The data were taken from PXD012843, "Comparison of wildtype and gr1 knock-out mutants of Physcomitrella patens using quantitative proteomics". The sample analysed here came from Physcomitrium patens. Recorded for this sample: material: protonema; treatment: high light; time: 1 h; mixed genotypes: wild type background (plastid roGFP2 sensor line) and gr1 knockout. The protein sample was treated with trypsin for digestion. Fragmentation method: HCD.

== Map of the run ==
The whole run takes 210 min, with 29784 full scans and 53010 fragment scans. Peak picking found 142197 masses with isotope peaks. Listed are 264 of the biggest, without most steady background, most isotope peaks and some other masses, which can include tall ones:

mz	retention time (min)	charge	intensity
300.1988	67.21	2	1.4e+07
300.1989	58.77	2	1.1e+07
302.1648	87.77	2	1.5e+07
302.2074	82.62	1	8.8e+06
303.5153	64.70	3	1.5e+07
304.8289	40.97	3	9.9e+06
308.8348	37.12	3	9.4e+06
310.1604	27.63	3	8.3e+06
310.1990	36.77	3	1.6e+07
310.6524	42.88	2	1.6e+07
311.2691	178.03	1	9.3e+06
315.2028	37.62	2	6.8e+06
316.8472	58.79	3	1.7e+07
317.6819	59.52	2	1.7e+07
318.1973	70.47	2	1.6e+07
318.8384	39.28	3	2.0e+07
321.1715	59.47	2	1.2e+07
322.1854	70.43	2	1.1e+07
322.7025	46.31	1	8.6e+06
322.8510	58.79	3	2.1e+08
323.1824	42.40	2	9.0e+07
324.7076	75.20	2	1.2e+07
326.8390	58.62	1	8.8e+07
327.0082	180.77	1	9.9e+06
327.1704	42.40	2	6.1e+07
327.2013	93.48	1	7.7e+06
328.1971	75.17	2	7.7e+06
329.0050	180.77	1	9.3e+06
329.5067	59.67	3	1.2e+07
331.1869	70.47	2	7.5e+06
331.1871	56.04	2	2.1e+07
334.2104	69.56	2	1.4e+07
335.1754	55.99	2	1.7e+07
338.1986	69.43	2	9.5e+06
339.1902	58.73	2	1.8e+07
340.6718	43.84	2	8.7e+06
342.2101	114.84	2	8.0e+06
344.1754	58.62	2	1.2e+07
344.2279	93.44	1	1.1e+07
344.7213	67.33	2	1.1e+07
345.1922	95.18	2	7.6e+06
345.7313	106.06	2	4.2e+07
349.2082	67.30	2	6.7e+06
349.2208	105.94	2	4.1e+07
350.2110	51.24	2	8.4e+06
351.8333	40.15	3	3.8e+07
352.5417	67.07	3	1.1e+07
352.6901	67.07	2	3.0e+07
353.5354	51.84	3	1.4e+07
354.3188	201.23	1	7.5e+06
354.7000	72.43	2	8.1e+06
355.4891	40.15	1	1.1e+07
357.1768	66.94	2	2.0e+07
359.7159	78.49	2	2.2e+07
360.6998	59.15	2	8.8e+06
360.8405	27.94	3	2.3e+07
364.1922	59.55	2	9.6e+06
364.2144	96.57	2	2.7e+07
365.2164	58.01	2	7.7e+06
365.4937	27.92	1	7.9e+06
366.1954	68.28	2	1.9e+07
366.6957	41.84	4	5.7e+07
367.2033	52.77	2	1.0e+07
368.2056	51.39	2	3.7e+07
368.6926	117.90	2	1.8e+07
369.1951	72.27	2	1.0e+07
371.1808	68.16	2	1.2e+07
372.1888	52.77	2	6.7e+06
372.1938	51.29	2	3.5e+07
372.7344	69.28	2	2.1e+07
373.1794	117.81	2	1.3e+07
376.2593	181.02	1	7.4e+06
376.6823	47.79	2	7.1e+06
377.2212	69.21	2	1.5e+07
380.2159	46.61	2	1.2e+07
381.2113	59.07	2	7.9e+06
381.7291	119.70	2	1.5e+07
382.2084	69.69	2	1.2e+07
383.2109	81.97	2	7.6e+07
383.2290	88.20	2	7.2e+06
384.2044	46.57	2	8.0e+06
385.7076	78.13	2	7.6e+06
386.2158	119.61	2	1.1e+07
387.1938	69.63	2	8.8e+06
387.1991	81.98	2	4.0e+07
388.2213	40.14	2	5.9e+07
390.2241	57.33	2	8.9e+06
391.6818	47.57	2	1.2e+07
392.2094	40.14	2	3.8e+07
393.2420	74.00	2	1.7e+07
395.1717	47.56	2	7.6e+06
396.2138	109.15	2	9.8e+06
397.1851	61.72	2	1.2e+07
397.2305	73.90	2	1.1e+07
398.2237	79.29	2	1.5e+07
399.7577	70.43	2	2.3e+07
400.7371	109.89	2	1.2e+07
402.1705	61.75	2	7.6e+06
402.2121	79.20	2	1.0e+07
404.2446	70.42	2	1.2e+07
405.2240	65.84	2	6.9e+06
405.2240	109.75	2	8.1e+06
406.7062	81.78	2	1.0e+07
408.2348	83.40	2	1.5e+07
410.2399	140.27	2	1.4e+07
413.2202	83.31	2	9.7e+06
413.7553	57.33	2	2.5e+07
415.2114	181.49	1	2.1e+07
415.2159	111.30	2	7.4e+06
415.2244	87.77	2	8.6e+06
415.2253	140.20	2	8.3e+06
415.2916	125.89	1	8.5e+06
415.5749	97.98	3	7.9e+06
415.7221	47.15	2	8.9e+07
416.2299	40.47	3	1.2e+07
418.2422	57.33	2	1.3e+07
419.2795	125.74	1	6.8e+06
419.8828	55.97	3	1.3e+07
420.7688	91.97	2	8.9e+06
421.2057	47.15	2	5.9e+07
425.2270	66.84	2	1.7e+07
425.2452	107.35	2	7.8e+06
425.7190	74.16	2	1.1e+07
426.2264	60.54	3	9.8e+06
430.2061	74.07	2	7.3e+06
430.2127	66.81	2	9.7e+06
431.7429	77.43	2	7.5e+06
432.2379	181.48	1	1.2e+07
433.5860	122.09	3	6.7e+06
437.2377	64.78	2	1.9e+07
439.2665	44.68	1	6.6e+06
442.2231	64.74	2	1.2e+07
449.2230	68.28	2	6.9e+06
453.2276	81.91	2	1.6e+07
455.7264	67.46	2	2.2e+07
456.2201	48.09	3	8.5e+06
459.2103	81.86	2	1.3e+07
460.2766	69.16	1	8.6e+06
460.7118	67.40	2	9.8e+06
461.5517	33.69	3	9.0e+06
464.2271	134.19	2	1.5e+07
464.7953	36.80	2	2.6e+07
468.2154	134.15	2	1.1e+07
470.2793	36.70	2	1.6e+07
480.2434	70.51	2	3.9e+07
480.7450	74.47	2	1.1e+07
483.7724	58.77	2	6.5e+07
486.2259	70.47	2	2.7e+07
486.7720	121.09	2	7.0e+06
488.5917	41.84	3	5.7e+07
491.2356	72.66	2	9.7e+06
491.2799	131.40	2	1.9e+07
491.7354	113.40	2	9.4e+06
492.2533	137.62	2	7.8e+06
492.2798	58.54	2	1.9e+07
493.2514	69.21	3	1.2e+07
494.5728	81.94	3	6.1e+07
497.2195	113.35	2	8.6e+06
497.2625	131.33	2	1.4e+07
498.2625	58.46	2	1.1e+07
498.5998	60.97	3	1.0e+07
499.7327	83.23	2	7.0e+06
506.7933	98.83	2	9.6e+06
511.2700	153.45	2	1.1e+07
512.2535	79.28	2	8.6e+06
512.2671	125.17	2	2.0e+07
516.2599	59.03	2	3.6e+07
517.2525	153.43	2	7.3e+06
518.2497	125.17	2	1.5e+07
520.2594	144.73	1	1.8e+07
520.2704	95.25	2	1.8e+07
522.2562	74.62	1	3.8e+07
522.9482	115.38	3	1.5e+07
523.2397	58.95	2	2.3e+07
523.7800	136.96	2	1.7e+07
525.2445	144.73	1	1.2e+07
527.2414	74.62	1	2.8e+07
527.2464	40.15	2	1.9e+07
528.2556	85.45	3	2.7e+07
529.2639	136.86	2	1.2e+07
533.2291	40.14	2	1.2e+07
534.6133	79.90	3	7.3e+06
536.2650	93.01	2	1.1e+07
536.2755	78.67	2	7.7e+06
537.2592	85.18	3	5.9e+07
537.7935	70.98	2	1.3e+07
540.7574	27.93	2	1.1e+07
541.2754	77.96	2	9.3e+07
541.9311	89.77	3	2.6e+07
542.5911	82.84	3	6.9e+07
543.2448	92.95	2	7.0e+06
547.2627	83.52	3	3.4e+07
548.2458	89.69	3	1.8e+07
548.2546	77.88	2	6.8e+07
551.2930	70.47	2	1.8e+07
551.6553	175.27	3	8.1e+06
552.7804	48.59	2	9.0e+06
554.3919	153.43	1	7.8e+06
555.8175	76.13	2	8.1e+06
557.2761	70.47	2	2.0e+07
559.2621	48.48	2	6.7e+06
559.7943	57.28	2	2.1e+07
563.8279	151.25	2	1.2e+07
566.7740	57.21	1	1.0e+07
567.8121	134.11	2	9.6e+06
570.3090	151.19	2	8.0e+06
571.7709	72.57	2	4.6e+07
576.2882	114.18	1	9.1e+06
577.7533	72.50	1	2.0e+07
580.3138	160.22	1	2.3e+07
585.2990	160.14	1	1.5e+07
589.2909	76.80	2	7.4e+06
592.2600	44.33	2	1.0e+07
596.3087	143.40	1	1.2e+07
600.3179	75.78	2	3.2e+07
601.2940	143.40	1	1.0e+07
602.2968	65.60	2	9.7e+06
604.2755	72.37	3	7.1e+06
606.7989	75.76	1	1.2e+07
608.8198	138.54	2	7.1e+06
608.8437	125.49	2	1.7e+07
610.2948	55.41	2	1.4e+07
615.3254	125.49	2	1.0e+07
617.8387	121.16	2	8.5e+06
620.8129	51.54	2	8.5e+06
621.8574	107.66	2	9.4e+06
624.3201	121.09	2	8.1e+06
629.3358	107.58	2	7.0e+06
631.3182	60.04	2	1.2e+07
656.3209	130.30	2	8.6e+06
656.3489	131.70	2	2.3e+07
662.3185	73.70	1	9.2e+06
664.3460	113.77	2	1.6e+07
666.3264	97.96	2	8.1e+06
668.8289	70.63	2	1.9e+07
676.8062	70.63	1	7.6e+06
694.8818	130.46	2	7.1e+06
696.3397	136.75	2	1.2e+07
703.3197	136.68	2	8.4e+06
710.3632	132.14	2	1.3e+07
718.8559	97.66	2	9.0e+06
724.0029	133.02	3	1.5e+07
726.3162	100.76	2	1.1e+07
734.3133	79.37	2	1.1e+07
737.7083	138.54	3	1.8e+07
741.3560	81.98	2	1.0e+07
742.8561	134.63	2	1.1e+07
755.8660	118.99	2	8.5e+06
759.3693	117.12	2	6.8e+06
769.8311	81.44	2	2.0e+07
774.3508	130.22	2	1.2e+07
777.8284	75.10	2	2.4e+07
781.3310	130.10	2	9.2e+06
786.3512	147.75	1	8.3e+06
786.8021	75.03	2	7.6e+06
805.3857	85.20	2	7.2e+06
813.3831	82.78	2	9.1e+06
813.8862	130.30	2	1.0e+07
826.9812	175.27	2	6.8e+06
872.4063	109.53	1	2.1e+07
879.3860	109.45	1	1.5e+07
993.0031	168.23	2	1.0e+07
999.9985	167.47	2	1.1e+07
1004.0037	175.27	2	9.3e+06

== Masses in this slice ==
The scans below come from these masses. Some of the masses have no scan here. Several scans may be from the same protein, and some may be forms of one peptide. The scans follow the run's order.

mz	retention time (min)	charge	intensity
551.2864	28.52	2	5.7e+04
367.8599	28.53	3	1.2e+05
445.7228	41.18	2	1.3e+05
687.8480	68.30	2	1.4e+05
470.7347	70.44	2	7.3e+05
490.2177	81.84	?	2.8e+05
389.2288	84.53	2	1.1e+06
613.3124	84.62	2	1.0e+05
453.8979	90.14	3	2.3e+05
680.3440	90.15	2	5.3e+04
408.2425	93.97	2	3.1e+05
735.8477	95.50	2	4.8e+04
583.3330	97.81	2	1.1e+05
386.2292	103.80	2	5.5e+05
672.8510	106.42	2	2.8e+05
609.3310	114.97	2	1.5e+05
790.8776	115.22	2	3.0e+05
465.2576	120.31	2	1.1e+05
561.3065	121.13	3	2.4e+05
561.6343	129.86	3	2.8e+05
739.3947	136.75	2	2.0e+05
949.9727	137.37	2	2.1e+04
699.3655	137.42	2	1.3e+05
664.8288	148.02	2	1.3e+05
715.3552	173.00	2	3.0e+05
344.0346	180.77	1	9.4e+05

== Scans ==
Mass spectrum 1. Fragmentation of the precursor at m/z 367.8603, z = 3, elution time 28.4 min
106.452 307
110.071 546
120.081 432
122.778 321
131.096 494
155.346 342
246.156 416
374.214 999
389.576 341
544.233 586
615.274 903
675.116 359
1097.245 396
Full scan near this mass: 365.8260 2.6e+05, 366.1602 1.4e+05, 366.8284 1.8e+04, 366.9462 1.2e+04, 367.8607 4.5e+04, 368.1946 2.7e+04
Interpretation: EREEALQAR
Chance of being right: 90%
Protein: Eukaryotic translation initiation factor 3 subunit A (LOC112277869, A0A2K1ICN3)
Assignments:
| m/z | ion |
|---|---|
| 246.156 | y2 |
| 374.214 | y3 |
| 544.233 | b4 |
| 615.274 | b5 |

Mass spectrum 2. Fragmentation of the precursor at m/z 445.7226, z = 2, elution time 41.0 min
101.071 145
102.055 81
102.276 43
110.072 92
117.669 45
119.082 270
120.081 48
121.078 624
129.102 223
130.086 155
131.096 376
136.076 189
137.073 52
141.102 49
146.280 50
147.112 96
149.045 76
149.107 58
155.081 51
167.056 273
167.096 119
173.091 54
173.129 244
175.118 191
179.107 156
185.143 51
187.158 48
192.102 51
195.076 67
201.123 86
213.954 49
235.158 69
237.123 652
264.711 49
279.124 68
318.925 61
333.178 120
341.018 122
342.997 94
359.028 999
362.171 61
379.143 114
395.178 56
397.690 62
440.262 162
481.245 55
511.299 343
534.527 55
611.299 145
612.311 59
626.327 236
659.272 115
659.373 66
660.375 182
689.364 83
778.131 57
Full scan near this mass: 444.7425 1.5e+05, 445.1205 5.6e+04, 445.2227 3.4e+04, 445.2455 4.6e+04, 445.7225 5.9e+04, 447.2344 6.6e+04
Interpretation: TYDAPPAR
Chance of being right: 80%
Other possibilities: something unlisted 20%
Protein: Eukaryotic translation initiation factor 3 subunit A (LOC112277869, A0A2K1ICN3), if the peptide is right
Assignments:
| m/z | ion |
|---|---|
| 136.076 | immonium Y |
| 175.118 | y1 |
| 237.123 | a2 |
| 440.262 | y4 |
| 511.299 | y5 |
| 626.327 | y6 |

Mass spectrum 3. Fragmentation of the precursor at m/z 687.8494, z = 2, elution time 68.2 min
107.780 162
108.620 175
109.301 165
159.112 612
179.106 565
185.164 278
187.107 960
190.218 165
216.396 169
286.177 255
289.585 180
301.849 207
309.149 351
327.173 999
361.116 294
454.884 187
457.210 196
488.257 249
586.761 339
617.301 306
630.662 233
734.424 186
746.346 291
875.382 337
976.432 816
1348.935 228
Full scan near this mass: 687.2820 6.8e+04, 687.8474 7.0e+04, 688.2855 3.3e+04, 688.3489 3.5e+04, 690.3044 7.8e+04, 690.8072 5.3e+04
Interpretation: SVVLTEEEGQQR
Chance of being right: 99%
Protein: arginase (LOC112282873, A0A7I4DX40)
Assignments:
| m/z | ion |
|---|---|
| 159.112 | a2 |
| 187.107 | b2 |
| 286.177 | b3 |
| 488.257 | y4 |
| 617.301 | y5 |
| 746.346 | y6 |
| 875.382 | y7 |
| 976.432 | y8 |

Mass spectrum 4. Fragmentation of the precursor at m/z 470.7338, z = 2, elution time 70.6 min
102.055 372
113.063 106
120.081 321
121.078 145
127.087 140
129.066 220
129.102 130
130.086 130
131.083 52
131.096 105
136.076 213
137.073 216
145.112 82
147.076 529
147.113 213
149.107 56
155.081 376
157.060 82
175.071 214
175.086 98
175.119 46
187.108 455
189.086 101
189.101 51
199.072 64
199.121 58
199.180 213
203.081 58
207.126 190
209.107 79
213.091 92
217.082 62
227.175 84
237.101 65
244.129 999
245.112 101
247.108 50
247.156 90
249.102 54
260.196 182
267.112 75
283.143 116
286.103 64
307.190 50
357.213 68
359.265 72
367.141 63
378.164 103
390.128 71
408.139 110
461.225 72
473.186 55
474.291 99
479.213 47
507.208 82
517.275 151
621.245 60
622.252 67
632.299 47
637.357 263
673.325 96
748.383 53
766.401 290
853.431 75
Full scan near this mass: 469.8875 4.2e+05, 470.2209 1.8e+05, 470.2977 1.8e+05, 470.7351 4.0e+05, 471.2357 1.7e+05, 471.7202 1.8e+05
Interpretation: SSEYDVIK
Chance of being right: 99%
Protein: F-ATPase gamma subunit (LOC112272664, A0A2K1IY51)
Assignments:
| m/z | ion |
|---|---|
| 102.055 | immonium E |
| 129.102 | y1-H2O |
| 130.086 | y1-NH3 |
| 136.076 | immonium Y |
| 147.076 | a2 |
| 147.113 | y1 |
| 157.060 | b2-H2O |
| 175.071 | b2 |
| 260.196 | y2 |
| 286.103 | b3-H2O |
| 359.265 | y3 |
| 378.164 | int YDV |
| 390.128 | int EYD-H2O |
| 408.139 | int EYD |
| 474.291 | y4 |
| 507.208 | int EYDV |
| 637.357 | y5 |
| 748.383 | y6-H2O |
| 766.401 | y6 |
| 853.431 | y7 |

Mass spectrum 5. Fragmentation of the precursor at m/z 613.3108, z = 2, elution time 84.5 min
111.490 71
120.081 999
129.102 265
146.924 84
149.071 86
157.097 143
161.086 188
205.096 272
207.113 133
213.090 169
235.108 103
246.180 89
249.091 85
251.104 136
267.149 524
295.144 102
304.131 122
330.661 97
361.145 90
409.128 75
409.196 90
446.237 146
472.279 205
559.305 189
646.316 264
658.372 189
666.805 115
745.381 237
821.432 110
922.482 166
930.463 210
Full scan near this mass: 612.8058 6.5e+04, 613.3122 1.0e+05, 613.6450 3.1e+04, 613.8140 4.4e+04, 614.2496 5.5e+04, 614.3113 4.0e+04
Interpretation: GVM(ox)TYVSPEVK
Chance of being right: 99%
Protein: Eukaryotic translation initiation factor 3 subunit A (LOC112277869, A0A2K1ICN3)
Assignments:
| m/z | ion |
|---|---|
| 129.102 | a2 |
| 157.097 | b2 |
| 246.180 | y2 |
| 304.131 | b3 |
| 472.279 | y4 |
| 559.305 | y5 |
| 658.372 | y6 |
| 821.432 | y7 |
| 922.482 | y8 |

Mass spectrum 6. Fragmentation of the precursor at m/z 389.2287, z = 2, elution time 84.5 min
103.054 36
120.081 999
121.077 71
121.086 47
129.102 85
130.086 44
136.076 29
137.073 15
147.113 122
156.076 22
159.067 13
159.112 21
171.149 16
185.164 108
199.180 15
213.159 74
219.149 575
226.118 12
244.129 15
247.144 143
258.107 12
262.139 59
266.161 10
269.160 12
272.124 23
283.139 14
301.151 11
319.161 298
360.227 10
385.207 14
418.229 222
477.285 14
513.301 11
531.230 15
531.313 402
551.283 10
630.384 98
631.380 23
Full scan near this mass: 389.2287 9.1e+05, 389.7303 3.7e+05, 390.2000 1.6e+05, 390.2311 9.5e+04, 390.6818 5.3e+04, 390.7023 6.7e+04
Interpretation: FVIVGDK
Chance of being right: 99%
Protein: F-ATPase gamma subunit (LOC112272664, A0A2K1IY51)
Assignments:
| m/z | ion |
|---|---|
| 120.081 | immonium F |
| 121.086 | immonium F isotope |
| 129.102 | y1-H2O |
| 130.086 | y1-NH3 |
| 147.113 | y1 |
| 185.164 | int VI-CO |
| 213.159 | int VI |
| 219.149 | a2 |
| 244.129 | y2-H2O |
| 247.144 | b2 |
| 262.139 | y2 |
| 266.161 | y5++ |
| 272.124 | int VGD |
| 301.151 | y3-H2O |
| 319.161 | y3 |
| 360.227 | b3 |
| 385.207 | int IVGD |
| 418.229 | y4 |
| 513.301 | y5-H2O |
| 531.313 | y5 |
| 630.384 | y6 |

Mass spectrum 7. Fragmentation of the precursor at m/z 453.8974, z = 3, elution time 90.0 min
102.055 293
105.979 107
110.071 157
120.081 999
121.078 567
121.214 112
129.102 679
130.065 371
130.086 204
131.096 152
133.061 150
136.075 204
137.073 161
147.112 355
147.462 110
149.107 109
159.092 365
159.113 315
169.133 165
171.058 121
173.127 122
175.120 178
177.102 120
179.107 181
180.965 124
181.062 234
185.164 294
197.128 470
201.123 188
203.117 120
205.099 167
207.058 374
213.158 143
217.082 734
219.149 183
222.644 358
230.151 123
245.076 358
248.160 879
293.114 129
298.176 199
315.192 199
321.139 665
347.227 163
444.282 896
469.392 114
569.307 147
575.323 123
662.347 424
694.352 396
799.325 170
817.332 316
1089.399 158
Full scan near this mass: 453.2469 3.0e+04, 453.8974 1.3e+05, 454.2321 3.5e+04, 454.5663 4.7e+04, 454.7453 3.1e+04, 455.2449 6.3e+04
Interpretation: DEEEKWVPVTK
Chance of being right: 99%
Protein: Small ribosomal subunit protein uS5 (LOC112276636, A9TNL0)
Assignments:
| m/z | ion |
|---|---|
| 102.055 | immonium E |
| 129.102 | y1-H2O |
| 130.086 | y1-NH3 |
| 147.112 | y1 |
| 159.092 | immonium W |
| 217.082 | a2 |
| 222.644 | y4++ |
| 230.151 | y2-H2O |
| 245.076 | b2 |
| 248.160 | y2 |
| 298.176 | int PVT |
| 347.227 | y3 |
| 444.282 | y4 |
| 799.325 | b6-H2O |
| 817.332 | b6 |

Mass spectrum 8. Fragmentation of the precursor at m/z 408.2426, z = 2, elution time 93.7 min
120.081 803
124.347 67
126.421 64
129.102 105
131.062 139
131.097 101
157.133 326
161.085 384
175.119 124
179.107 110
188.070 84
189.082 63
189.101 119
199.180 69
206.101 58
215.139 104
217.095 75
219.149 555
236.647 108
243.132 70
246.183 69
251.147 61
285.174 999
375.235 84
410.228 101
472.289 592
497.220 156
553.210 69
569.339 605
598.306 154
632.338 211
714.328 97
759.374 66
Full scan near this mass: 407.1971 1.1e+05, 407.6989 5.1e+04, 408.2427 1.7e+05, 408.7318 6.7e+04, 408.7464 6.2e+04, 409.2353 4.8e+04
Interpretation: FVPPSLR
Chance of being right: 65%
Other possibilities: something unlisted 35%
Protein: Eukaryotic translation initiation factor 3 subunit A (LOC112277869, A0A2K1ICN3), if the peptide is right
Assignments:
| m/z | ion |
|---|---|
| 120.081 | immonium F |
| 175.119 | y1 |
| 219.149 | a2 |
| 236.647 | y4++ |
| 285.174 | y5++ |
| 375.235 | y3 |
| 472.289 | y4 |
| 569.339 | y5 |

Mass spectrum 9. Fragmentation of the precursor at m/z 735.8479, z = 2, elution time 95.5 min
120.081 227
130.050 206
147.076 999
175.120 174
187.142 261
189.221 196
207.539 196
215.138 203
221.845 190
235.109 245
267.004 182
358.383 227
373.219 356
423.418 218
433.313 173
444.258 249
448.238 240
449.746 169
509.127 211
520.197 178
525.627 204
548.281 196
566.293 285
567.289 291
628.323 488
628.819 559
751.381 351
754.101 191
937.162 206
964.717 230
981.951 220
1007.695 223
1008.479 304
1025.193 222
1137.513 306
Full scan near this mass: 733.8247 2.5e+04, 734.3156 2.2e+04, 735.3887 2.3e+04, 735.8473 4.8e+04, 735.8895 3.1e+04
Interpretation: FSVEEQGSYAPTR
Chance of being right: 99%
Protein: Uncharacterized protein (LOC112273344, A9T954)
Assignments:
| m/z | ion |
|---|---|
| 120.081 | immonium F |
| 175.120 | y1 |
| 235.109 | b2 |
| 373.219 | y3 |
| 444.258 | y4 |
| 751.381 | y7 |
| 1008.479 | y9 |
| 1137.513 | y10 |

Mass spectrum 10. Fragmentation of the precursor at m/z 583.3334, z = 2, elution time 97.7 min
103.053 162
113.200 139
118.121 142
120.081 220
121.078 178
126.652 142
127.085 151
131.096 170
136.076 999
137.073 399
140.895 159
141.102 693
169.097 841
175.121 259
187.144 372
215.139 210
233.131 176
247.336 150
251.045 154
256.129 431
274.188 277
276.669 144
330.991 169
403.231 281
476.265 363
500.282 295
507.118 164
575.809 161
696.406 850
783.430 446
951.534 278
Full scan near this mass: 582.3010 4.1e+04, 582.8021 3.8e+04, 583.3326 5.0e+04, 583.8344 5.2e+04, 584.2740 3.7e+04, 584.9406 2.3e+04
Interpretation: LTPASPVPEVR
Chance of being right: 99%
Protein: a variant or close relative of Eukaryotic translation initiation factor 3 subunit A (LOC112277869, A0A2K1ICN3)
Assignments:
| m/z | ion |
|---|---|
| 175.121 | y1 |
| 187.144 | a2 |
| 215.139 | b2 |
| 256.129 | int PAS |
| 274.188 | y2 |
| 403.231 | y3 |
| 476.265 | y9++ |
| 500.282 | y4 |
| 696.406 | y6 |
| 783.430 | y7 |
| 951.534 | y9 |

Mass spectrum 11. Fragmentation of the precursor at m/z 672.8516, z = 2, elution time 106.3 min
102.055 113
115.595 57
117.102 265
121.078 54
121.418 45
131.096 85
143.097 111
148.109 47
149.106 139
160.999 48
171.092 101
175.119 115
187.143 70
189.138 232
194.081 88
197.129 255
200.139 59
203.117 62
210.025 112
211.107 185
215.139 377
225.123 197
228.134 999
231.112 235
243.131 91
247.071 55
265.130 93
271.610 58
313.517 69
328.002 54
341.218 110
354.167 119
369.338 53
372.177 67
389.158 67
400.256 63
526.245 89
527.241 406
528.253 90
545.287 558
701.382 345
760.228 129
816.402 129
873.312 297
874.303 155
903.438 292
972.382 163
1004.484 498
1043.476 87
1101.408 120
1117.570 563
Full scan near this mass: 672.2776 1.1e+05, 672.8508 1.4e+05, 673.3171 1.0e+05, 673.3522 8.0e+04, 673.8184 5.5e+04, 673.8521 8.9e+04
Interpretation: VQITSDGVPIC(cam)R
Chance of being right: 99%
Protein: glycerophosphodiester phosphodiesterase (LOC112276983, A0A2K1L345)
Assignments:
| m/z | ion |
|---|---|
| 175.119 | y1 |
| 187.143 | int IT-CO |
| 197.129 | int VP |
| 200.139 | a2 |
| 211.107 | b2-NH3 |
| 215.139 | int IT |
| 228.134 | b2 |
| 341.218 | b3 |
| 528.253 | y4-NH3 |
| 545.287 | y4 |
| 701.382 | y6 |
| 816.402 | y7 |
| 903.438 | y8 |
| 1004.484 | y9 |
| 1117.570 | y10 |

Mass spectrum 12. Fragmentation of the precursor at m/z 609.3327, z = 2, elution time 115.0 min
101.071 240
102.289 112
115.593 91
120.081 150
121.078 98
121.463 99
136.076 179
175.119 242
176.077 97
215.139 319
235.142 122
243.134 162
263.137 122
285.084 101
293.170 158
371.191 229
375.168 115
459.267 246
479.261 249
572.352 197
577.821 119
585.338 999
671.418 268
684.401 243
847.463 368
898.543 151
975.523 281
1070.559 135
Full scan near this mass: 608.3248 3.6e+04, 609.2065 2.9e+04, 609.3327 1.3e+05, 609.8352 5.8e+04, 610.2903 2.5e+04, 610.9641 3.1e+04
Interpretation: LEQYVPALER
Chance of being right: 99%
Protein: Eukaryotic translation initiation factor 3 subunit A (LOC112277869, A0A2K1ICN3)
Assignments:
| m/z | ion |
|---|---|
| 101.071 | immonium Q |
| 136.076 | immonium Y |
| 175.119 | y1 |
| 215.139 | a2 |
| 235.142 | int YV-CO |
| 243.134 | b2 |
| 263.137 | int YV |
| 293.170 | y5++ |
| 371.191 | b3 |
| 479.261 | y8-H2O++ |
| 585.338 | y5 |
| 684.401 | y6 |
| 847.463 | y7 |
| 975.523 | y8 |
Likely also present: M(ox)GDGGIVIGNLR (2+, m/z 609.32): y4 459.267, y5 572.352, y6 671.418, y9 898.543

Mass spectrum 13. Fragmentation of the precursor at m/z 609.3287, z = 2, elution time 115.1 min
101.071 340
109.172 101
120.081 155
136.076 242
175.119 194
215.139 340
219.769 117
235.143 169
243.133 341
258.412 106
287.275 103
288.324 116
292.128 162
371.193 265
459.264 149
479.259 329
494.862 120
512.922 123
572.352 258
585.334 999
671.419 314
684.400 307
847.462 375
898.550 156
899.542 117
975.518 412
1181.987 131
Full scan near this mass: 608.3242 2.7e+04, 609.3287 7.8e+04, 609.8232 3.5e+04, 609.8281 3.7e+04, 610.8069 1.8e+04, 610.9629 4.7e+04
Same precursor as scan 12 and at about the same time. Shared peaks include scan 12's b2, b3, y1, y5, y6, y7 and y8.
Interpretation: LEQYVPALER
Chance of being right: 99%
Protein: Eukaryotic translation initiation factor 3 subunit A (LOC112277869, A0A2K1ICN3)
Assignments:
| m/z | ion |
|---|---|
| 101.071 | immonium Q |
| 136.076 | immonium Y |
| 175.119 | y1 |
| 215.139 | a2 |
| 243.133 | b2 |
| 292.128 | int QY |
| 371.193 | b3 |
| 479.259 | y8-H2O++ |
| 585.334 | y5 |
| 684.400 | y6 |
| 847.462 | y7 |
| 975.518 | y8 |
Likely also present: M(ox)GDGGIVIGNLR (2+, m/z 609.32): y4 459.264, y5 572.352, y6 671.419, y9 898.550

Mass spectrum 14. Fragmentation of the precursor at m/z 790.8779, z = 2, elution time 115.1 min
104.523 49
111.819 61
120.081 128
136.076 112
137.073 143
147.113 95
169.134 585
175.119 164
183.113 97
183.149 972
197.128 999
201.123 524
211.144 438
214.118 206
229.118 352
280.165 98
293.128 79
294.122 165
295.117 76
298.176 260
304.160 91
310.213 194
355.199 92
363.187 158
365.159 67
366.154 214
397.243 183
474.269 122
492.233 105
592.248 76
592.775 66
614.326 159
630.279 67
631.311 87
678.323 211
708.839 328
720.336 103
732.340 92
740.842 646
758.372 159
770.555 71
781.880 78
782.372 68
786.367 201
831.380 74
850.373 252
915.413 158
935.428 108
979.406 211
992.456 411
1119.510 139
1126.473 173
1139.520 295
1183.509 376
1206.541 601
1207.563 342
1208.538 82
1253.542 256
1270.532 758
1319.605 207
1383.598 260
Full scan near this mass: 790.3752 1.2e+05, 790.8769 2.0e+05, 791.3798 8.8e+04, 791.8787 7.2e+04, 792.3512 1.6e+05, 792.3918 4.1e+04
Interpretation: EVVNFGSQDLESEK
Chance of being right: 99%
Protein: Eukaryotic translation initiation factor 3 subunit A (LOC112277869, A0A2K1ICN3)
Assignments:
| m/z | ion |
|---|---|
| 120.081 | immonium F |
| 147.113 | y1 |
| 201.123 | a2 |
| 229.118 | b2 |
| 363.187 | y3 |
| 492.233 | y4 |
| 720.336 | y6 |
| 781.880 | parent-H2O++ |
| 782.372 | parent-NH3++ |
| 831.380 | y7-NH3 |
| 935.428 | y8 |
| 992.456 | y9 |
| 1139.520 | y10 |
| 1253.542 | y11 |

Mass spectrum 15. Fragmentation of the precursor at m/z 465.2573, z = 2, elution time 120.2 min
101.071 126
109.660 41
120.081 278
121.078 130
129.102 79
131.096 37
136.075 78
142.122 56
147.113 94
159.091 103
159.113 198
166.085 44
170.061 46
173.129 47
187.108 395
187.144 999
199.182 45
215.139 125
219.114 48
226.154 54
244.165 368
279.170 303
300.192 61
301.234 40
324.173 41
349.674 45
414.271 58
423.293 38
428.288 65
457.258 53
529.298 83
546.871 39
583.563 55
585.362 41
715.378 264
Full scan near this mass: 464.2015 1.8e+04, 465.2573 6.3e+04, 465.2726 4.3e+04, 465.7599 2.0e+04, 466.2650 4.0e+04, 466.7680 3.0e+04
Interpretation: unidentified

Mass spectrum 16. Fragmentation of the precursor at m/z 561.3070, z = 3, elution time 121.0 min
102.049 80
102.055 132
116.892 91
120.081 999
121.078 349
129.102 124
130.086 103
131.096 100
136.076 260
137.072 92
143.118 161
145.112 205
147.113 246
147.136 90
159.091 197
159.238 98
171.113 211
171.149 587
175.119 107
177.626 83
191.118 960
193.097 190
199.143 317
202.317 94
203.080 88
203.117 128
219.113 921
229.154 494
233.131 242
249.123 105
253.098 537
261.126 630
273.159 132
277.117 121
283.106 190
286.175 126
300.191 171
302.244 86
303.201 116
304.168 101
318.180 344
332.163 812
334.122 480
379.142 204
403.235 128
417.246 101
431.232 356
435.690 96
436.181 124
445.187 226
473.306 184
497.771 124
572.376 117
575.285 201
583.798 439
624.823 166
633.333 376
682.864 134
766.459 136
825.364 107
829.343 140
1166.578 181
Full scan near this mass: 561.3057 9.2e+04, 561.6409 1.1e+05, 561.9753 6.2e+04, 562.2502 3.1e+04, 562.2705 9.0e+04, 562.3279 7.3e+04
Interpretation: AFVVVGDNNGHVGLGVK
Chance of being right: 99%
Protein: Small ribosomal subunit protein uS5 (LOC112276636, A9TNL0)
Assignments:
| m/z | ion |
|---|---|
| 120.081 | immonium F |
| 129.102 | y1-H2O |
| 130.086 | y1-NH3 |
| 143.118 | int GL-CO |
| 147.113 | y1 |
| 171.113 | int GL |
| 171.149 | int VV-CO |
| 191.118 | a2 |
| 199.143 | int VV |
| 219.113 | b2 |
| 229.154 | y2-NH3 |
| 286.175 | y3-NH3 |
| 303.201 | y3 |
| 318.180 | b3 |
| 417.246 | b4 |
| 473.306 | y5 |
| 497.771 | y10++ |
| 572.376 | y6 |
| 575.285 | y12-NH3++ |
| 583.798 | y12++ |
| 624.823 | y13-NH3++ |
| 633.333 | y13++ |
| 682.864 | y14++ |
| 766.459 | y8 |
| 1166.578 | y12 |

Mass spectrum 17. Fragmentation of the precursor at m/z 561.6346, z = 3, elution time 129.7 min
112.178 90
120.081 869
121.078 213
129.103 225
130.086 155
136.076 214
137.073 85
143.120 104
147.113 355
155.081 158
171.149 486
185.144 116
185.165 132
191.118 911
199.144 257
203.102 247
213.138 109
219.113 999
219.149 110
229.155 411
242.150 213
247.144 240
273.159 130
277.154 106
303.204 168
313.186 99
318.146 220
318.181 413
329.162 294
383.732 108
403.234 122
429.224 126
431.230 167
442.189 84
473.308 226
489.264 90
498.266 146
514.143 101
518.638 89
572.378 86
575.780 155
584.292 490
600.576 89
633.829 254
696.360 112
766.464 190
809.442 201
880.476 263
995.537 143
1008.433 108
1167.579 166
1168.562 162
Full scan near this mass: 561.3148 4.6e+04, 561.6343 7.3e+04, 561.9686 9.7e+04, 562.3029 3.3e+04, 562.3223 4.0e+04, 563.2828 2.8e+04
Compared with scan 16, this peptide measures about 0.98 Da heavier. The peaks in common include scan 16's b2, b3, y1, y3, y5, y6 and y8. Moved by the same mass, divided by the ion's charge: scan 16's y10++ to 498.266, y12 to 1167.579, y12++ to 584.292, y13++ to 633.829.
Interpretation: AFVVVGDNN(deam)GHVGLGVK
Chance of being right: 85%
Other possibilities: AFVVVGDN(deam)NGHVGLGVK 15%
Too few site-determining ions to place the modification firmly.
Protein: Small ribosomal subunit protein uS5 (LOC112276636, A9TNL0)
Assignments (best match):
| m/z | ion |
|---|---|
| 120.081 | immonium F |
| 129.103 | y1-H2O |
| 130.086 | y1-NH3 |
| 147.113 | y1 |
| 171.149 | int VV-CO |
| 191.118 | a2 |
| 199.144 | int VV |
| 219.113 | b2 |
| 219.149 | int FV-CO |
| 229.155 | y2-NH3 |
| 247.144 | int FV |
| 303.204 | y3 |
| 318.181 | b3 |
| 383.732 | y8++ |
| 473.308 | y5 |
| 498.266 | y10++ |
| 572.378 | y6 |
| 575.780 | y12-NH3++ |
| 584.292 | y12++ |
| 633.829 | y13++ |
| 766.464 | y8 |
| 995.537 | y10 |
| 1167.579 | y12 |

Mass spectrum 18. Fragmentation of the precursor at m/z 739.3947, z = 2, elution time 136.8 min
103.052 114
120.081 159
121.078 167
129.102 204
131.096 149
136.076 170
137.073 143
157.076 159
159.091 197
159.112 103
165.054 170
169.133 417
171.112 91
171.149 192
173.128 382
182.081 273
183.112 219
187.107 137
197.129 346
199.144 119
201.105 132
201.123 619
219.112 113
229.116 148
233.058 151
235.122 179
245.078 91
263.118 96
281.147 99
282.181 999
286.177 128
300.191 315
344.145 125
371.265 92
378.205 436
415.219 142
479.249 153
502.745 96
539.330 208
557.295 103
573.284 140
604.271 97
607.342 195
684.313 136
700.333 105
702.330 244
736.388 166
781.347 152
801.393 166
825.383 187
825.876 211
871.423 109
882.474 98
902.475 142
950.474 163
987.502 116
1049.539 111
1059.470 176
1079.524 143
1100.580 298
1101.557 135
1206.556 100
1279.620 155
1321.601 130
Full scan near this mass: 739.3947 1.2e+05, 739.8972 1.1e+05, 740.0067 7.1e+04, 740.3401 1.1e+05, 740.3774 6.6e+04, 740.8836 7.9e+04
Interpretation: ISVVEDVEKTPVY
Chance of being right: 99%
Protein: Small ribosomal subunit protein uS5 (LOC112276636, A9TNL0)
Assignments:
| m/z | ion |
|---|---|
| 136.076 | immonium Y |
| 173.128 | a2 |
| 182.081 | y1 |
| 183.112 | b2-H2O |
| 201.123 | b2 |
| 281.147 | y2 |
| 282.181 | b3-H2O |
| 286.177 | int SVV |
| 300.191 | b3 |
| 344.145 | int VED |
| 378.205 | y3 |
| 415.219 | int SVVE |
| 479.249 | y4 |
| 607.342 | y5 |
| 736.388 | y6 |
| 950.474 | y8 |
| 1079.524 | y9 |
| 1100.580 | b10 |

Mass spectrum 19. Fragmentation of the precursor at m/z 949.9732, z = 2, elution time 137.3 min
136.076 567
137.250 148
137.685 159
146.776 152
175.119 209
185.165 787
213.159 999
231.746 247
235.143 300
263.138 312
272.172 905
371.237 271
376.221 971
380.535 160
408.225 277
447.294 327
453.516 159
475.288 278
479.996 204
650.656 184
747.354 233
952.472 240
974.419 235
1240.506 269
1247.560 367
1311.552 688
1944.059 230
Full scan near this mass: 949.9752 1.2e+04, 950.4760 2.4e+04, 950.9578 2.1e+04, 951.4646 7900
Interpretation: LVYVIANNEM(ox)DYSVPR
Chance of being right: 99%
Protein: glycerophosphodiester phosphodiesterase (LOC112276983, A0A2K1L345)
Assignments:
| m/z | ion |
|---|---|
| 136.076 | immonium Y |
| 175.119 | y1 |
| 185.165 | a2 |
| 213.159 | b2 |
| 235.143 | int VY-CO |
| 263.138 | int VY |
| 272.172 | y2 |
| 371.237 | y3 |
| 376.221 | b3 |
| 447.294 | a4 |
| 475.288 | b4 |
| 1240.506 | y10 |
| 1247.560 | y11-CH4SO |
| 1311.552 | y11 |

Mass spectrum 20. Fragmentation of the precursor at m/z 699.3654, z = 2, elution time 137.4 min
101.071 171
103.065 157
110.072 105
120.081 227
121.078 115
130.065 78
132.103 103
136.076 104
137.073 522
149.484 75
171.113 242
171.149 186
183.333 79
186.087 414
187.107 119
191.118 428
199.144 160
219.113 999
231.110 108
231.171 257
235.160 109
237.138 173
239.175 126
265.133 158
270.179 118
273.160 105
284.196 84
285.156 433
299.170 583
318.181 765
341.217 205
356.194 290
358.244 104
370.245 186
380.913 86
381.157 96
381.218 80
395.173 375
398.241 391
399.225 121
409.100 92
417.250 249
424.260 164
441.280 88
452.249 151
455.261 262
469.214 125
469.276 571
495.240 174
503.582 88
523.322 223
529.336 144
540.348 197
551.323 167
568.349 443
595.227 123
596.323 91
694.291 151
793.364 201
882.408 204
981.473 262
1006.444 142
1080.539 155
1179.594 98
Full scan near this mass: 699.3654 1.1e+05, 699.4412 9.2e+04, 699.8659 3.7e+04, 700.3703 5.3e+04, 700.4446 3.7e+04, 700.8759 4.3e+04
Compared with scan 16, this peptide measures about 284.18 Da lighter. Recurring here: that scan's b2, b3 and b4. Moved by the same mass: that scan's y12 to 882.408 (y9 here).
Interpretation: AFVVVGDNNGHVGL
Chance of being right: 85%
Other possibilities: something unlisted 15%
Protein: Small ribosomal subunit protein uS5 (LOC112276636, A9TNL0)
Assignments:
| m/z | ion |
|---|---|
| 110.072 | immonium H |
| 120.081 | immonium F |
| 132.103 | y1 |
| 171.113 | y2-H2O |
| 191.118 | a2 |
| 219.113 | b2 |
| 270.179 | y3-H2O |
| 318.181 | b3 |
| 417.250 | b4 |
| 596.323 | y6 |
| 882.408 | y9 |
| 981.473 | y10 |
| 1080.539 | y11 |
| 1179.594 | y12 |

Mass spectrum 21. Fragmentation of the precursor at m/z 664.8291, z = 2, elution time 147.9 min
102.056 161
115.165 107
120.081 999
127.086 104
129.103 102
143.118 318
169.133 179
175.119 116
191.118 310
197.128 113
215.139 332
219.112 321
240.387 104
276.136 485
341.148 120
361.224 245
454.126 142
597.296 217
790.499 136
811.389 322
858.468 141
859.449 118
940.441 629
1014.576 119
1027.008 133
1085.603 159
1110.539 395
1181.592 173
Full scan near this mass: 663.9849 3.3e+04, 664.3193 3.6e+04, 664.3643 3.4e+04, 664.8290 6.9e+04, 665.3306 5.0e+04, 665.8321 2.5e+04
Interpretation: FAGIEDVFTSSR
Chance of being right: 99%
Protein: Small ribosomal subunit protein uS5 (LOC112276636, A9TNL0)
Assignments:
| m/z | ion |
|---|---|
| 102.056 | immonium E |
| 120.081 | immonium F |
| 175.119 | y1 |
| 191.118 | a2 |
| 219.112 | b2 |
| 276.136 | b3 |
| 597.296 | y5 |
| 811.389 | y7 |
| 940.441 | y8 |
| 1110.539 | y10 |
| 1181.592 | y11 |

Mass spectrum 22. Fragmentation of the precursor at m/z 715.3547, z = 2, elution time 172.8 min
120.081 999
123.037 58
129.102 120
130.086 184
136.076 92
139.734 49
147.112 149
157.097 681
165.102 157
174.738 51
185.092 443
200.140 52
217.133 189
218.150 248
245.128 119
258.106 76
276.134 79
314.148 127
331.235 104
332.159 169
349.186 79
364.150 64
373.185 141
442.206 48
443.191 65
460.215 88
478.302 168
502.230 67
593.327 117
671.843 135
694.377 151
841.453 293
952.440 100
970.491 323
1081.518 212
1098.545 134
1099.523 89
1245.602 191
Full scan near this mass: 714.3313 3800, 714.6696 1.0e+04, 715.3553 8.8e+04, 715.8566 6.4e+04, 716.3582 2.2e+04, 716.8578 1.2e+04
Interpretation: SPFQEFTDFLAK
Chance of being right: 99%
Protein: Small ribosomal subunit protein uS5 (LOC112276636, A9TNL0)
Assignments:
| m/z | ion |
|---|---|
| 120.081 | immonium F |
| 129.102 | y1-H2O |
| 130.086 | y1-NH3 |
| 147.112 | y1 |
| 157.097 | a2 |
| 185.092 | b2 |
| 200.140 | y2-H2O |
| 217.133 | int PF-CO |
| 218.150 | y2 |
| 245.128 | int PF |
| 258.106 | int QE |
| 276.134 | int FQ |
| 314.148 | b3-H2O |
| 331.235 | y3 |
| 332.159 | b3 |
| 364.150 | int FTD |
| 373.185 | int PFQ |
| 442.206 | b4-H2O |
| 443.191 | b4-NH3 |
| 460.215 | b4 |
| 478.302 | y4 |
| 502.230 | int PFQE |
| 593.327 | y5 |
| 671.843 | y11++ |
| 694.377 | y6 |
| 841.453 | y7 |
| 970.491 | y8 |
| 1081.518 | y9-NH3 |
| 1098.545 | y9 |
| 1245.602 | y10 |

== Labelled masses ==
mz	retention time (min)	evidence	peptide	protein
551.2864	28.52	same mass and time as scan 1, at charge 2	EREEALQAR	Eukaryotic translation initiation factor 3 subunit A (A0A2K1ICN3)
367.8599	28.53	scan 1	EREEALQAR	Eukaryotic translation initiation factor 3 subunit A (A0A2K1ICN3)
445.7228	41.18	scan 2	TYDAPPAR (uncertain)	Eukaryotic translation initiation factor 3 subunit A (A0A2K1ICN3), if the peptide is right
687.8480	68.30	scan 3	SVVLTEEEGQQR	arginase (A0A7I4DX40)
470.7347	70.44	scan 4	SSEYDVIK	F-ATPase gamma subunit (A0A2K1IY51)
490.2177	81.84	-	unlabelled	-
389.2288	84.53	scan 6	FVIVGDK	F-ATPase gamma subunit (A0A2K1IY51)
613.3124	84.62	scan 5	GVM(ox)TYVSPEVK	Eukaryotic translation initiation factor 3 subunit A (A0A2K1ICN3)
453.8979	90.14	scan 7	DEEEKWVPVTK	Small ribosomal subunit protein uS5 (A9TNL0)
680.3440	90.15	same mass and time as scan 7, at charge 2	DEEEKWVPVTK	Small ribosomal subunit protein uS5 (A9TNL0)
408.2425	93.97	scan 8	FVPPSLR (uncertain)	Eukaryotic translation initiation factor 3 subunit A (A0A2K1ICN3), if the peptide is right
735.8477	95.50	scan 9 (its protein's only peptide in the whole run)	FSVEEQGSYAPTR	Uncharacterized protein (A9T954) (rests on one peptide)
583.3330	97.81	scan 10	LTPASPVPEVR	a variant or close relative of Eukaryotic translation initiation factor 3 subunit A (A0A2K1ICN3)
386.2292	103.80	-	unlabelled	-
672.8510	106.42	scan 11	VQITSDGVPIC(cam)R	glycerophosphodiester phosphodiesterase (A0A2K1L345)
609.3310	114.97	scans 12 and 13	LEQYVPALER	Eukaryotic translation initiation factor 3 subunit A (A0A2K1ICN3)
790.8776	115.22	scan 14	EVVNFGSQDLESEK	Eukaryotic translation initiation factor 3 subunit A (A0A2K1ICN3)
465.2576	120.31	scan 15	unlabelled	-
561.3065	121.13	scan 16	AFVVVGDNNGHVGLGVK	Small ribosomal subunit protein uS5 (A9TNL0)
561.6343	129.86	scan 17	AFVVVGDNN(deam)GHVGLGVK (site uncertain)	Small ribosomal subunit protein uS5 (A9TNL0)
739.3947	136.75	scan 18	ISVVEDVEKTPVY	Small ribosomal subunit protein uS5 (A9TNL0)
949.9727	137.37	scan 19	LVYVIANNEM(ox)DYSVPR	glycerophosphodiester phosphodiesterase (A0A2K1L345)
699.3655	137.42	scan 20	AFVVVGDNNGHVGL	Small ribosomal subunit protein uS5 (A9TNL0)
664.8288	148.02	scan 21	FAGIEDVFTSSR	Small ribosomal subunit protein uS5 (A9TNL0)
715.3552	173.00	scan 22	SPFQEFTDFLAK	Small ribosomal subunit protein uS5 (A9TNL0)
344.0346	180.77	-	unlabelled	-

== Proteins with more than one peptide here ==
- Scans 1, 5, 10, 12, 13 and 14: 5 peptides of Eukaryotic translation initiation factor 3 subunit A (LOC112277869, A0A2K1ICN3) or of its close relatives. Scans 2 and 8 may belong here too.
- Scans 4 and 6: 2 peptides of F-ATPase gamma subunit (LOC112272664, A0A2K1IY51). These scans cover residues 162-168 and 208-215 of its 339 residues.
- Scans 7, 16, 17, 18, 20, 21 and 22: 6 peptides of Small ribosomal subunit protein uS5 (LOC112276636, A9TNL0). These scans cover residues 44-54, 115-131, 205-216, 253-264 and 268-280 of its 280 residues.
- Scans 11 and 19: 2 peptides of glycerophosphodiester phosphodiesterase (LOC112276983, A0A2K1L345). These scans cover residues 392-403 and 549-564 of its 768 residues.